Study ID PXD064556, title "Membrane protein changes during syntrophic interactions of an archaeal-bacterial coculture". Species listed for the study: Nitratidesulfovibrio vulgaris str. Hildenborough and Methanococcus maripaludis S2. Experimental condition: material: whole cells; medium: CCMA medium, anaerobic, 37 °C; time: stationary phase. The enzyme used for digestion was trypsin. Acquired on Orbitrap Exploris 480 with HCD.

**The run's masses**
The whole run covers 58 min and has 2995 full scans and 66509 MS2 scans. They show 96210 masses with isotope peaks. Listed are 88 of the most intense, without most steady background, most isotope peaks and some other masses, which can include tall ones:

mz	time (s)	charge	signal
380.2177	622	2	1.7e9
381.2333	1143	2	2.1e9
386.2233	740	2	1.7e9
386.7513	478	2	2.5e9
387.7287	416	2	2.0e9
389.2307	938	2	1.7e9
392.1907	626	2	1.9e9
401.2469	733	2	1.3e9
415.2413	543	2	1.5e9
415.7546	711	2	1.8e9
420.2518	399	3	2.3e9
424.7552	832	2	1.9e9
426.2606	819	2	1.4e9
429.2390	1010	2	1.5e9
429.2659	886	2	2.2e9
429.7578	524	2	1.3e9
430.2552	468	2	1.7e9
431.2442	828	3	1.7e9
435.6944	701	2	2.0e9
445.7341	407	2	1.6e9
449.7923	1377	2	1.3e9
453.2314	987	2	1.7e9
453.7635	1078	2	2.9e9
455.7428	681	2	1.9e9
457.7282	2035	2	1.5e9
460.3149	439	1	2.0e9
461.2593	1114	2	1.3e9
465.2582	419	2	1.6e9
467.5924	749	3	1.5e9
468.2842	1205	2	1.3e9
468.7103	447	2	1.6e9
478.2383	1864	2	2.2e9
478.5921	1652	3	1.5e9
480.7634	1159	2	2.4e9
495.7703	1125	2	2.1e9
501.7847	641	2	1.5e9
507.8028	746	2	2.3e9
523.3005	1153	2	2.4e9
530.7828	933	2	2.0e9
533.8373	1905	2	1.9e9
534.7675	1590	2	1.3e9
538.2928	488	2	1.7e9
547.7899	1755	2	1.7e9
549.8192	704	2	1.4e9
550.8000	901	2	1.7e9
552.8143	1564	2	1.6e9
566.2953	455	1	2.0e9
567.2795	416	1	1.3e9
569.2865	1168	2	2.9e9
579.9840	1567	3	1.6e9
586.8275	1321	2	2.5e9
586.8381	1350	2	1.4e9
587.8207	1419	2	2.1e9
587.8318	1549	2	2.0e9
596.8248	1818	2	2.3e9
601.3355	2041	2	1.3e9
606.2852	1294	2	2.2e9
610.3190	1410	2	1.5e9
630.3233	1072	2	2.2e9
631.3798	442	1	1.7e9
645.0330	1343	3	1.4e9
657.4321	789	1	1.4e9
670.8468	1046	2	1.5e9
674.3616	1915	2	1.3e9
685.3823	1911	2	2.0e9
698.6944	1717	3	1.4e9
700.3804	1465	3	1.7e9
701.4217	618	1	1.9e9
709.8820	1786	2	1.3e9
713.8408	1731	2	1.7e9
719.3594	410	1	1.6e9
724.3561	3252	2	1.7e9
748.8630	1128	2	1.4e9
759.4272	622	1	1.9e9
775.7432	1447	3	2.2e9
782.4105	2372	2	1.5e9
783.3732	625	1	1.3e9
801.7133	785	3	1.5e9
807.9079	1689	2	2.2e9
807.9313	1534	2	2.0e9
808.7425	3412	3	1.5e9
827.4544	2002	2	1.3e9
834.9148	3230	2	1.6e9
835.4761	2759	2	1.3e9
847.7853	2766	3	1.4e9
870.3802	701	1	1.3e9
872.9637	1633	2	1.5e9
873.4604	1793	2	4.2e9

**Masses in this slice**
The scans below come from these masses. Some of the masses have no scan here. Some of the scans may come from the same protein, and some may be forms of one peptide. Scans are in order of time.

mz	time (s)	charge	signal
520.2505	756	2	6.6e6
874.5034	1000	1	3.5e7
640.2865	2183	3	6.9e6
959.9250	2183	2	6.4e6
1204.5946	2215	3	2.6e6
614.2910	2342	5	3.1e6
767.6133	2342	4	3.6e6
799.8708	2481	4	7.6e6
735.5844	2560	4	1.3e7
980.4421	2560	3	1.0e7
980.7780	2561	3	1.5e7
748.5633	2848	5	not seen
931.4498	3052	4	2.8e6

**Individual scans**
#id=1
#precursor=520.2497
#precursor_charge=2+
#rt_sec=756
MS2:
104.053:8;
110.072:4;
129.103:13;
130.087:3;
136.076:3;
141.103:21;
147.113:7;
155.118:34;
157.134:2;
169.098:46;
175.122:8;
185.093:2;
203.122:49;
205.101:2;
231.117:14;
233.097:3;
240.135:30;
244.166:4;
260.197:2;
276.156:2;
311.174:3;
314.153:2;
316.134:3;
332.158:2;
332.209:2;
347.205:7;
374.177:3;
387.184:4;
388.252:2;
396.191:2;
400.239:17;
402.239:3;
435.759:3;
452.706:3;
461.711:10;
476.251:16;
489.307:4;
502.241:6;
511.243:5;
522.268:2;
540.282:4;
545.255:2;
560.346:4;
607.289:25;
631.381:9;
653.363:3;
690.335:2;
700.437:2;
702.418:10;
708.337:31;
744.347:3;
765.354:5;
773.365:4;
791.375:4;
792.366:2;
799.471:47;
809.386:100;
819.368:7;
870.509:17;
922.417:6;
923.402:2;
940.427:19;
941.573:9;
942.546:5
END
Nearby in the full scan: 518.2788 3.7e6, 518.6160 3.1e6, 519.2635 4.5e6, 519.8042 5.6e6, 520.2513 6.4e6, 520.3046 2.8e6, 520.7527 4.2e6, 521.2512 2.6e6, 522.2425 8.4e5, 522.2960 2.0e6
Call: VMTTMETAR
Conf.: secure, 99%
Runners-up: none
What each peak is: 104.053 is imm(M), 175.122 is y1, 203.122 is a2, 205.101 is int. MT-CO, 231.117 is b2, 233.097 is int. MT, 314.153 is b3-H2O, 347.205 is y3, 396.191 is y7-H2O^2+, 461.711 is y8-H2O^2+, 476.251 is y4, 511.243 is p-H2O^2+, 607.289 is y5, 708.337 is y6, 791.375 is y7-H2O, 792.366 is y7-NH3, 809.386 is y7, 922.417 is y8-H2O, 923.402 is y8-NH3, 940.427 is y8

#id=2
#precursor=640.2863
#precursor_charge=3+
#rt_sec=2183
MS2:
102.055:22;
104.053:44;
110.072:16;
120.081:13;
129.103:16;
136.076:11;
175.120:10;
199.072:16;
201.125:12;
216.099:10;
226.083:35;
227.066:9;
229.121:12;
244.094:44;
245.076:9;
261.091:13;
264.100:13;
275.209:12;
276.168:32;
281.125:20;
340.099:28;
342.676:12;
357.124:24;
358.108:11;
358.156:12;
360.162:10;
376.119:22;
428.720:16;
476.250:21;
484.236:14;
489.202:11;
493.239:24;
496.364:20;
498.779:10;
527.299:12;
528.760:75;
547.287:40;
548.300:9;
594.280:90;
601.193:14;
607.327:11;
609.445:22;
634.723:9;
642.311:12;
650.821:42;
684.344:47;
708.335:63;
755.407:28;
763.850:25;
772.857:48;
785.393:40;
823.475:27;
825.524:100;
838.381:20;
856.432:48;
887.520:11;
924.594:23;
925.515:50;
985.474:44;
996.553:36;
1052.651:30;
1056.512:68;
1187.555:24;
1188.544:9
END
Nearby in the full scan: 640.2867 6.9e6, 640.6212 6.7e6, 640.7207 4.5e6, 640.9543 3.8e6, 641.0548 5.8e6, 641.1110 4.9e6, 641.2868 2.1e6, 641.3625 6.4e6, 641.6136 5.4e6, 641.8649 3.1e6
Call: ENMEDLMAEATHAAETR
Conf.: secure, 99%
Runners-up: none
What each peak is: 102.055 is a1, 104.053 is imm(M), 110.072 is imm(H), 175.120 is y1, 201.125 is int. DL-CO, 216.099 is a2, 226.083 is b2-H2O, 227.066 is b2-NH3, 229.121 is int. DL, 244.094 is b2, 245.076 is int. ED, 261.091 is int. ME, 276.168 is y2, 342.676 is y6^2+, 357.124 is b3-H2O, 358.108 is b3-NH3, 360.162 is int. DLM, 376.119 is int. MED, 428.720 is y8^2+, 476.250 is y4, 484.236 is y9-H2O^2+, 489.202 is int. MEDL, 493.239 is y9^2+, 528.760 is y10^2+, 547.287 is y5, 594.280 is y11^2+, 601.193 is b5-H2O, 642.311 is y12-NH3^2+, 650.821 is y12^2+, 684.344 is y6, 708.335 is y13^2+, 763.850 is y14-H2O^2+, 772.857 is y14^2+, 785.393 is y7, 838.381 is y15^2+, 856.432 is y8, 985.474 is y9, 1056.512 is y10, 1187.555 is y11
Likely interfering peptide: RLLLLTDVAGILDHDKK/3 at m/z 640.72, with 275.209 is y2, 496.364 is b4, 527.299 is y4, 609.445 is b5, 755.407 is y6, 825.524 is b7, 924.594 is b8, 925.515 is y8, 996.553 is y9, 1052.651 is b10

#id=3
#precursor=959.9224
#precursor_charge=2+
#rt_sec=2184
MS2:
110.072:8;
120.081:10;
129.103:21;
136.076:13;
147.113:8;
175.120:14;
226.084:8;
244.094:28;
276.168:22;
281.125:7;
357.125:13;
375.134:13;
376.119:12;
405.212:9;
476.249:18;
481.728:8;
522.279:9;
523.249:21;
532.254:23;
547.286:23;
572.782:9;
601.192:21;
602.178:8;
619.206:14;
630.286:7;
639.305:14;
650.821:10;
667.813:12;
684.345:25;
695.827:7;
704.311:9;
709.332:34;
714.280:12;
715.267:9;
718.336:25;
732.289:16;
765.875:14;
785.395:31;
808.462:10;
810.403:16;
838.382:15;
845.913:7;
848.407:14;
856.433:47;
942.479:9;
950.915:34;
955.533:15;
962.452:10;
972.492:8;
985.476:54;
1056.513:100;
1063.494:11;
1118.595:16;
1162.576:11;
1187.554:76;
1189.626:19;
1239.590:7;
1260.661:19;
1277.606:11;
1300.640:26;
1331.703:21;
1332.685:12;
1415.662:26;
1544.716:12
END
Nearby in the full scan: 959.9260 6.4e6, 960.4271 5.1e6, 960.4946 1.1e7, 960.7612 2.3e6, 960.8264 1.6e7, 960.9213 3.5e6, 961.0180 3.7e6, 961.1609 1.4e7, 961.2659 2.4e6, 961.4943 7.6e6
The same neutral mass as scan 2, in a different charge state and at about the same time. Recurring here: scan 2's y6, y7, y8, y9, y10, y11, y12^2+ and y15^2+.
Call: ENMEDLMAEATHAAETR
Conf.: secure, 99%
Runners-up: none
What each peak is: 110.072 is imm(H), 175.120 is y1, 226.084 is b2-H2O, 244.094 is b2, 276.168 is y2, 357.125 is b3-H2O, 375.134 is b3, 376.119 is int. MED, 405.212 is y3, 476.249 is y4, 547.286 is y5, 601.192 is b5-H2O, 602.178 is b5-NH3, 619.206 is b5, 650.821 is y12^2+, 684.345 is y6, 714.280 is b6-H2O, 715.267 is b6-NH3, 732.289 is b6, 785.395 is y7, 838.382 is y15^2+, 856.433 is y8, 950.915 is p-H2O^2+, 985.476 is y9, 1056.513 is y10, 1187.554 is y11, 1300.640 is y12, 1415.662 is y13, 1544.716 is y14
Likely interfering peptide: RHDIYYNTVDGTLAAAYFYKDLAAK/3 at m/z 960.49, with 147.113 is y1, 522.279 is b4, 808.462 is y7, 848.407 is b6, 955.533 is y8, 962.452 is b7, 1118.595 is y9, 1162.576 is b9, 1189.626 is y10, 1277.606 is b10, 1331.703 is y12

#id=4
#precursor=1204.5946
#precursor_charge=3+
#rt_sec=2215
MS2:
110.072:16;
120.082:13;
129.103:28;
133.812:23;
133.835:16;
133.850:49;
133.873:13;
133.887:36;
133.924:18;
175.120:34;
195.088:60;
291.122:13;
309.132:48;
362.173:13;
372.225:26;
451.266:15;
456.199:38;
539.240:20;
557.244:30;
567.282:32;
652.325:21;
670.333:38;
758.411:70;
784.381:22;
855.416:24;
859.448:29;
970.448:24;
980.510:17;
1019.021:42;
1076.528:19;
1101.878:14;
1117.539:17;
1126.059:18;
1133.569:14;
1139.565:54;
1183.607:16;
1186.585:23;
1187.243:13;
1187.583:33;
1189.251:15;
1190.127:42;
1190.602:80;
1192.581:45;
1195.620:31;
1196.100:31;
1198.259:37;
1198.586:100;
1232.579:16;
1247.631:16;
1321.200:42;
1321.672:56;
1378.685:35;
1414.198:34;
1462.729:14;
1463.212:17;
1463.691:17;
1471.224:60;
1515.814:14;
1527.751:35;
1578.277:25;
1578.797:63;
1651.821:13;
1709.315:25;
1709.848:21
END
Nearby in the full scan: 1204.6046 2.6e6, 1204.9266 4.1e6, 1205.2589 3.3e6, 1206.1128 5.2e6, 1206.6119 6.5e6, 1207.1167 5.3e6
Call: unassigned

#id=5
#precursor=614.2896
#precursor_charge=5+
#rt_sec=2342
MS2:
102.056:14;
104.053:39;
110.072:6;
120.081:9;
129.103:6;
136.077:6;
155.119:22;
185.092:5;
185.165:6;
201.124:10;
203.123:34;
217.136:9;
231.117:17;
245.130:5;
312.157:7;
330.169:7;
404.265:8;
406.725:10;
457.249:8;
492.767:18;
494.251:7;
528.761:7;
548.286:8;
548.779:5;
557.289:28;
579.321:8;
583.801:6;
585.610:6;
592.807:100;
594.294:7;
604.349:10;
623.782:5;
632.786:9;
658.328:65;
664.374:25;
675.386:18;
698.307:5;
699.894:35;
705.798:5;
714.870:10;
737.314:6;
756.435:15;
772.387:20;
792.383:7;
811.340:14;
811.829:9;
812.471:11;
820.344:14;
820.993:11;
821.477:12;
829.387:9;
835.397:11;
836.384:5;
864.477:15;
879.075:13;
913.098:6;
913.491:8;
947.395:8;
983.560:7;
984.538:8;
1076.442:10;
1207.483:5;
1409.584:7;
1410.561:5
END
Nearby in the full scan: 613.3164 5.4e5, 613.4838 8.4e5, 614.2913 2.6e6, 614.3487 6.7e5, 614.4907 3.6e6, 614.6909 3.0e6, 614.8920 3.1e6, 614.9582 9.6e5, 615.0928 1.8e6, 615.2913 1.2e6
Call: VMTTMETARENMEDLMAEATHAAETRK
Conf.: secure, 99%
Runners-up: none
What each peak is: 102.056 is imm(E), 104.053 is imm(M), 110.072 is imm(H), 129.103 is y1-H2O, 203.123 is a2, 231.117 is b2, 404.265 is y3, 406.725 is y7^2+, 457.249 is y8^2+, 492.767 is y9^2+, 548.286 is y10-H2O^2+, 548.779 is y10-NH3^2+, 557.289 is y10^2+, 583.801 is y11-H2O^2+, 592.807 is y11^2+, 604.349 is y5, 623.782 is b11-H2O^2+, 632.786 is b11^2+, 658.328 is y12^2+, 675.386 is y6, 698.307 is b12^2+, 714.870 is y13^2+, 772.387 is y14^2+, 792.383 is y21^3+, 811.340 is b14-H2O^2+, 811.829 is b14-NH3^2+, 820.344 is b14^2+, 835.397 is y22^3+, 879.075 is y23^3+, 913.491 is y8, 984.538 is y9

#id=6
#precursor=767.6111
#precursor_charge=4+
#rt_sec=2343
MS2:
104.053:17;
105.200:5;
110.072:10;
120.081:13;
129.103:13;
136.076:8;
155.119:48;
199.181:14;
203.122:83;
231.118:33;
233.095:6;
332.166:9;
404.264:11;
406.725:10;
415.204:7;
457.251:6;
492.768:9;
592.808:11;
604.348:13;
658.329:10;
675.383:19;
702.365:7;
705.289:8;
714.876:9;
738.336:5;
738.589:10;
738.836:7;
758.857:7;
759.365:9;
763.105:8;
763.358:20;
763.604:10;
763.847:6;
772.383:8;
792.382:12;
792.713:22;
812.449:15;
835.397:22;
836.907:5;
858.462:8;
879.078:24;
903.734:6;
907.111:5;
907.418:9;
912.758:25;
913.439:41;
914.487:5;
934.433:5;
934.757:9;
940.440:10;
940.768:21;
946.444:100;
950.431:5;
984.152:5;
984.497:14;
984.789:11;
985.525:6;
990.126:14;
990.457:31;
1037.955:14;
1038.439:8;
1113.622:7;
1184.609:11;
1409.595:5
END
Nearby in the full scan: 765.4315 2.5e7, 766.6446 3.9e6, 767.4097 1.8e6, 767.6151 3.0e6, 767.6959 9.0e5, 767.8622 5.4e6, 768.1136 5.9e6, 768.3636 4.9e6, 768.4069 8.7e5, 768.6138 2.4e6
Same neutral mass as scan 5, in a different charge state and at about the same time. The peaks in common include scan 5's y9^2+, y11^2+, y12^2+, y13^2+, y14^2+, y21^3+, y22^3+ and y23^3+.
Call: VMTTMETARENMEDLMAEATHAAETRK
Conf.: secure, 99%
Runners-up: none
What each peak is: 104.053 is imm(M), 110.072 is imm(H), 129.103 is y1-H2O, 203.122 is a2, 231.118 is b2, 233.095 is int. MT, 332.166 is b3, 404.264 is y3, 406.725 is y7^2+, 415.204 is b4-H2O, 457.251 is y8^2+, 492.768 is y9^2+, 592.808 is y11^2+, 604.348 is y5, 658.329 is y12^2+, 675.383 is y6, 714.876 is y13^2+, 763.105 is p-H2O^4+, 763.358 is p-NH3^4+, 763.604 is p-NH3^4+ 13C, 772.383 is y14^2+, 792.382 is y21^3+, 792.713 is y21^3+ 13C, 812.449 is y7, 835.397 is y22^3+, 836.907 is y15^2+, 879.078 is y23^3+, 912.758 is y24^3+, 946.444 is y25^3+, 990.126 is y26^3+, 990.457 is y26^3+ 13C, 1184.609 is y11

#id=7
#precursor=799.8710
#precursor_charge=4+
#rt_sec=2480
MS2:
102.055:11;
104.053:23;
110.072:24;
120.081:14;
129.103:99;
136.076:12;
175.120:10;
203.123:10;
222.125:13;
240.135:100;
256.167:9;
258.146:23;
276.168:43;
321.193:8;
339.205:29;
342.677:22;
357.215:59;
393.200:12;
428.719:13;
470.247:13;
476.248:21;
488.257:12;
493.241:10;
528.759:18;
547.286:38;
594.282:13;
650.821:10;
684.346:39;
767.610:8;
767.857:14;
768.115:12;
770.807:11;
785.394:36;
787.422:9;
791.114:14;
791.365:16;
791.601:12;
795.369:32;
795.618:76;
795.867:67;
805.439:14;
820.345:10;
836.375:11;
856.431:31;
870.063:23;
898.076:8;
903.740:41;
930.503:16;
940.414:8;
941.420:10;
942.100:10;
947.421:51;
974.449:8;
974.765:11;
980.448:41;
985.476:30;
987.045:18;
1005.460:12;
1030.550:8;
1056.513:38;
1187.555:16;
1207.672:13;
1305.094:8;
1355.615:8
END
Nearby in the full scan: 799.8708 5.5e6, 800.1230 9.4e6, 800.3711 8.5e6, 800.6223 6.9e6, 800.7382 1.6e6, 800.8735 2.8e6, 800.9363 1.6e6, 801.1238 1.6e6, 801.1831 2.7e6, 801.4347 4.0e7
Against scan 2, this peptide measures about 1277.62 Da heavier. Shared peaks include scan 2's y8^2+, y9, y9^2+, y10, y10^2+, y11, y11^2+ and y12^2+.
Call: EKVMTTMETARENMEDLMAEATHAAETR
Conf.: secure, 99%
Runners-up: none
What each peak is: 102.055 is a1, 104.053 is imm(M), 110.072 is imm(H), 175.120 is y1, 240.135 is b2-H2O, 258.146 is b2, 276.168 is y2, 339.205 is b3-H2O, 342.677 is y6^2+, 357.215 is b3, 393.200 is y7^2+, 428.719 is y8^2+, 470.247 is b4-H2O, 476.248 is y4, 488.257 is b4, 493.241 is y9^2+, 528.759 is y10^2+, 547.286 is y5, 594.282 is y11^2+, 650.821 is y12^2+, 684.346 is y6, 767.610 is y27^4+, 767.857 is y27^4+ 13C, 768.115 is y27^4+ 13C2, 785.394 is y7, 795.369 is p-H2O^4+, 795.618 is p-NH3^4+, 795.867 is p-NH3^4+ 13C, 836.375 is y22^3+, 856.431 is y8, 870.063 is y23^3+, 903.740 is y24^3+, 947.421 is y25^3+, 980.448 is y26^3+, 985.476 is y9, 1005.460 is b17^2+, 1056.513 is y10, 1187.555 is y11

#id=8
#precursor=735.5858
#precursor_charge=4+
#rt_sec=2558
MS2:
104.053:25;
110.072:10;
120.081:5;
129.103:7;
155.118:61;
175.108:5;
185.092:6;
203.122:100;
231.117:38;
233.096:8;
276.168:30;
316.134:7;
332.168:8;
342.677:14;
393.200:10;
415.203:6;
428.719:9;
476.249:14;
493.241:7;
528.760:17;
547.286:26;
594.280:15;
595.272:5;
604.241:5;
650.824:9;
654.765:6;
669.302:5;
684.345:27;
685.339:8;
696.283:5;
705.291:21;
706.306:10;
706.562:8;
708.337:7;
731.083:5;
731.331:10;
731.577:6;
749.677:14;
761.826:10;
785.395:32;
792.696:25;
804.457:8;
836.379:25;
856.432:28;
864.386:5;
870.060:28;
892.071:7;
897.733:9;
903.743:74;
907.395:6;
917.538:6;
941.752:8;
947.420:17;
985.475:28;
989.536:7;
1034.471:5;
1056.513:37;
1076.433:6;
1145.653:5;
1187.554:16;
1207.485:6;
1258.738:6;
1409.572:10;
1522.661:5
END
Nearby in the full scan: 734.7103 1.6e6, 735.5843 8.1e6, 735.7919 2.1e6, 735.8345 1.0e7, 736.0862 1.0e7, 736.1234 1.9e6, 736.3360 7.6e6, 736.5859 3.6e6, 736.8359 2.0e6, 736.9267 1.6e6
Against scan 5, the neutral mass is about 128.10 Da lighter. Shared peaks include scan 5's b2. Moved by the same mass, divided by the ion's charge: scan 5's y3 to 276.168 (y2 here), y5 to 476.249 (y4 here), y6 to 547.286 (y5 here), y7^2+ to 342.677 (y6^2+ here), y8 to 785.395 (y7 here).
Call: VMTTMETARENMEDLMAEATHAAETR
Conf.: secure, 99%
Runners-up: none
What each peak is: 104.053 is imm(M), 110.072 is imm(H), 203.122 is a2, 231.117 is b2, 233.096 is int. MT, 276.168 is y2, 332.168 is b3, 342.677 is y6^2+, 393.200 is y7^2+, 415.203 is b4-H2O, 428.719 is y8^2+, 476.249 is y4, 493.241 is y9^2+, 528.760 is y10^2+, 547.286 is y5, 594.280 is y11^2+, 650.824 is y12^2+, 684.345 is y6, 708.337 is y13^2+, 731.083 is p-H2O^4+, 731.331 is p-NH3^4+, 731.577 is p-NH3^4+ 13C, 749.677 is y20^3+, 785.395 is y7, 792.696 is y21^3+, 836.379 is y22^3+, 856.432 is y8, 870.060 is y23^3+, 903.743 is y24^3+, 947.420 is y25^3+, 985.475 is y9, 1056.513 is y10, 1187.554 is y11

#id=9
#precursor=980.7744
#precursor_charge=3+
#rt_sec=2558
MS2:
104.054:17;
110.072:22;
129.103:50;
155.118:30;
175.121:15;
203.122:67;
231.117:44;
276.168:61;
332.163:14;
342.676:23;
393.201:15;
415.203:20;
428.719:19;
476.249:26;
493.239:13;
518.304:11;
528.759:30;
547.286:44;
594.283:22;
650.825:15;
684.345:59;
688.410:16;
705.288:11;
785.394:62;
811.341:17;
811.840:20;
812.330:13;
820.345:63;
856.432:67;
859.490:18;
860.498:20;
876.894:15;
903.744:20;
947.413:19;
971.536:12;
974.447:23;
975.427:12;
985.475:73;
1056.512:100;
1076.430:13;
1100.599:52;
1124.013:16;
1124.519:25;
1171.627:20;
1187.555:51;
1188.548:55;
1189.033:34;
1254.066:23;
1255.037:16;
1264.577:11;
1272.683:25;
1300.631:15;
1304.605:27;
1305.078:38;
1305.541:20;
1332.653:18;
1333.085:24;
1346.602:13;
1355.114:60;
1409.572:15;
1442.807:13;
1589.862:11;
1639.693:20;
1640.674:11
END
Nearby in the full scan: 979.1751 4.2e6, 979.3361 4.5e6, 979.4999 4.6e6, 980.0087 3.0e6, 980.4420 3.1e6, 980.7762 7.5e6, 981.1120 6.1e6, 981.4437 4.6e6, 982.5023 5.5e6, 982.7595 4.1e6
Call: VMTTMETARENMEDLMAEATHAAETR via the M+1 peak
Conf.: secure, 99%
Runners-up: none
What each peak is: 104.054 is imm(M), 110.072 is imm(H), 175.121 is y1, 203.122 is a2, 231.117 is b2, 276.168 is y2, 332.163 is b3, 342.676 is y6^2+, 393.201 is y7^2+, 415.203 is b4-H2O, 428.719 is y8^2+, 476.249 is y4, 493.239 is y9^2+, 528.759 is y10^2+, 547.286 is y5, 594.283 is y11^2+, 650.825 is y12^2+, 684.345 is y6, 785.394 is y7, 811.341 is b14-H2O^2+, 811.840 is b14-NH3^2+, 820.345 is b14^2+, 856.432 is y8, 876.894 is b15^2+, 903.744 is y24^3+, 974.447 is p-H2O^3+, 985.475 is y9, 1056.512 is y10, 1124.013 is y20^2+, 1124.519 is y20^2+ 13C, 1187.555 is y11, 1188.548 is y21^2+, 1254.066 is y22^2+, 1264.577 is b11, 1300.631 is y12, 1346.602 is y24-NH3^2+, 1355.114 is y24^2+, 1639.693 is b14

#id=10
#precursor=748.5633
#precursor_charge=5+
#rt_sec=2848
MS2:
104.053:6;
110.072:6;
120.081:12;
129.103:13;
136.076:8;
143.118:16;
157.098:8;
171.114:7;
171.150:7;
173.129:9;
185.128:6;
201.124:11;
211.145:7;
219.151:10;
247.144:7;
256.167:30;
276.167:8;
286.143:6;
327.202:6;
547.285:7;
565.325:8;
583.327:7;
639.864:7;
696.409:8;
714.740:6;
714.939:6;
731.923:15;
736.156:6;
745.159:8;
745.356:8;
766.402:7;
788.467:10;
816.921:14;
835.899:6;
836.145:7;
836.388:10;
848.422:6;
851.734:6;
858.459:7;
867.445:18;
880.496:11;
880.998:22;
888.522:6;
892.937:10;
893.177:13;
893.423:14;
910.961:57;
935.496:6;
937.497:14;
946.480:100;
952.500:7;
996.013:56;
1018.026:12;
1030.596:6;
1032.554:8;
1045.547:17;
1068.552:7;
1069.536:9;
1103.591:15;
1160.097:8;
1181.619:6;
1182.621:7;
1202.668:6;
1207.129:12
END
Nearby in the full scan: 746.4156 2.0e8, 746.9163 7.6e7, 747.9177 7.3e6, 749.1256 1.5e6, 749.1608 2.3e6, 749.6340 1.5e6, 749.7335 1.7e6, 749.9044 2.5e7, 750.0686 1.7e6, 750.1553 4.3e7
Call: GIDLKEKVMTTMETARENMEDLM[Oxidation]AEATHAAETR
Conf.: outside chance, 20%
Runners-up: GIDLKEKVMTTM[Oxidation]ETARENMEDLMAEATHAAETR, outside chance, 15%; GIDLKEKVM[Oxidation]TTMETARENMEDLMAEATHAAETR, outside chance, 15%; GIDLKEKVMTTMETARENM[Oxidation]EDLMAEATHAAETR, outside chance, 15%
Positional isomers that this scan does not fully resolve.
What each peak is for the leading candidate: 104.053 is imm(M), 110.072 is imm(H), 143.118 is a2, 171.114 is b2, 276.167 is y2, 286.143 is b3, 547.285 is y5, 745.159 is p-NH3^5+, 745.356 is p-NH3^5+ 13C

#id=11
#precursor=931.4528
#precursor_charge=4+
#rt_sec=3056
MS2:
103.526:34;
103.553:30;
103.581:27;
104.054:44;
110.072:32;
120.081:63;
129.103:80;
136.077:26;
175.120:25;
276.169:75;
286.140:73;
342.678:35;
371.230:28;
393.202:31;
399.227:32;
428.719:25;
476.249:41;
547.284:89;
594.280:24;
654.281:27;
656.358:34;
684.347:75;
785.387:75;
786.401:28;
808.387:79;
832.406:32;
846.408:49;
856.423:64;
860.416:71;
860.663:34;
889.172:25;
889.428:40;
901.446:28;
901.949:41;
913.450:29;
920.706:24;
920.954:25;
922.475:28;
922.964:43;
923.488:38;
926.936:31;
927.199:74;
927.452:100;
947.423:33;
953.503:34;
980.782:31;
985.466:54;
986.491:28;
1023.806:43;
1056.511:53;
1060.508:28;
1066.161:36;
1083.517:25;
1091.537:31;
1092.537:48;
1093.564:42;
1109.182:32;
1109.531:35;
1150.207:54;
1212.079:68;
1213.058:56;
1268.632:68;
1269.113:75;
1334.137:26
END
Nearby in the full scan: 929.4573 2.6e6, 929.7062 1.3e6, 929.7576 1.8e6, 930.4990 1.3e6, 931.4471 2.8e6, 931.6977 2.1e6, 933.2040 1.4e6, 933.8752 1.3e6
Against scan 7, this peptide measures about 526.33 Da heavier. The peaks in common include scan 7's y7, y7^2+, y8, y8^2+, y9, y10, y11^2+ and y25^3+. Moved by the same mass, divided by the ion's charge: scan 7's b17^2+ to 1268.632 (b22^2+ here).
Call: GIDLKEKVMTTMETARENMEDLMAEATHAAETR
Conf.: secure, 99%
Runners-up: none
What each peak is: 104.054 is imm(M), 110.072 is imm(H), 175.120 is y1, 276.169 is y2, 286.140 is b3, 342.678 is y6^2+, 371.230 is a4, 393.202 is y7^2+, 399.227 is b4, 428.719 is y8^2+, 476.249 is y4, 547.284 is y5, 594.280 is y11^2+, 656.358 is b6, 684.347 is y6, 785.387 is y7, 808.387 is b21^3+, 856.423 is y8, 913.450 is b24^3+, 926.936 is p-H2O^4+, 927.199 is p-NH3^4+, 927.452 is p-NH3^4+ 13C, 947.423 is y25^3+, 985.466 is y9, 1056.511 is y10, 1066.161 is y28^3+, 1212.079 is b21^2+, 1268.632 is b22^2+, 1334.137 is b23^2+

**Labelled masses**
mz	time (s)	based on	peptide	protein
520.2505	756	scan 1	VMTTMETAR	Uncharacterized protein (Q725U5)
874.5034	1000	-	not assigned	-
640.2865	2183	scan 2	ENMEDLMAEATHAAETR	Uncharacterized protein (Q725U5)
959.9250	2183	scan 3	ENMEDLMAEATHAAETR	Uncharacterized protein (Q725U5)
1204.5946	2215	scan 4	not assigned	-
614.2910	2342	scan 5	VMTTMETARENMEDLMAEATHAAETRK	Uncharacterized protein (Q725U5)
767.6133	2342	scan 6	VMTTMETARENMEDLMAEATHAAETRK	Uncharacterized protein (Q725U5)
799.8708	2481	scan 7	EKVMTTMETARENMEDLMAEATHAAETR	Uncharacterized protein (Q725U5)
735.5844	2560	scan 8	VMTTMETARENMEDLMAEATHAAETR	Uncharacterized protein (Q725U5)
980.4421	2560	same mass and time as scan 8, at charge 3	VMTTMETARENMEDLMAEATHAAETR	Uncharacterized protein (Q725U5)
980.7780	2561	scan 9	VMTTMETARENMEDLMAEATHAAETR via the M+1 peak	Uncharacterized protein (Q725U5)
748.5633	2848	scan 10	GIDLKEKVMTTMETARENMEDLM[Oxidation]AEATHAAETR (only a guess)	Uncharacterized protein (Q725U5), if the peptide is right
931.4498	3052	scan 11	GIDLKEKVMTTMETARENMEDLMAEATHAAETR	Uncharacterized protein (Q725U5)

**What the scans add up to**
- Scans 1, 2, 3, 5, 6, 7, 8, 9 and 11: 6 peptides of Uncharacterized protein (DVU_3330, Q725U5, Nitratidesulfovibrio vulgaris). These scans cover residues 43-76 of its 91 residues. Scan 10 may belong here too.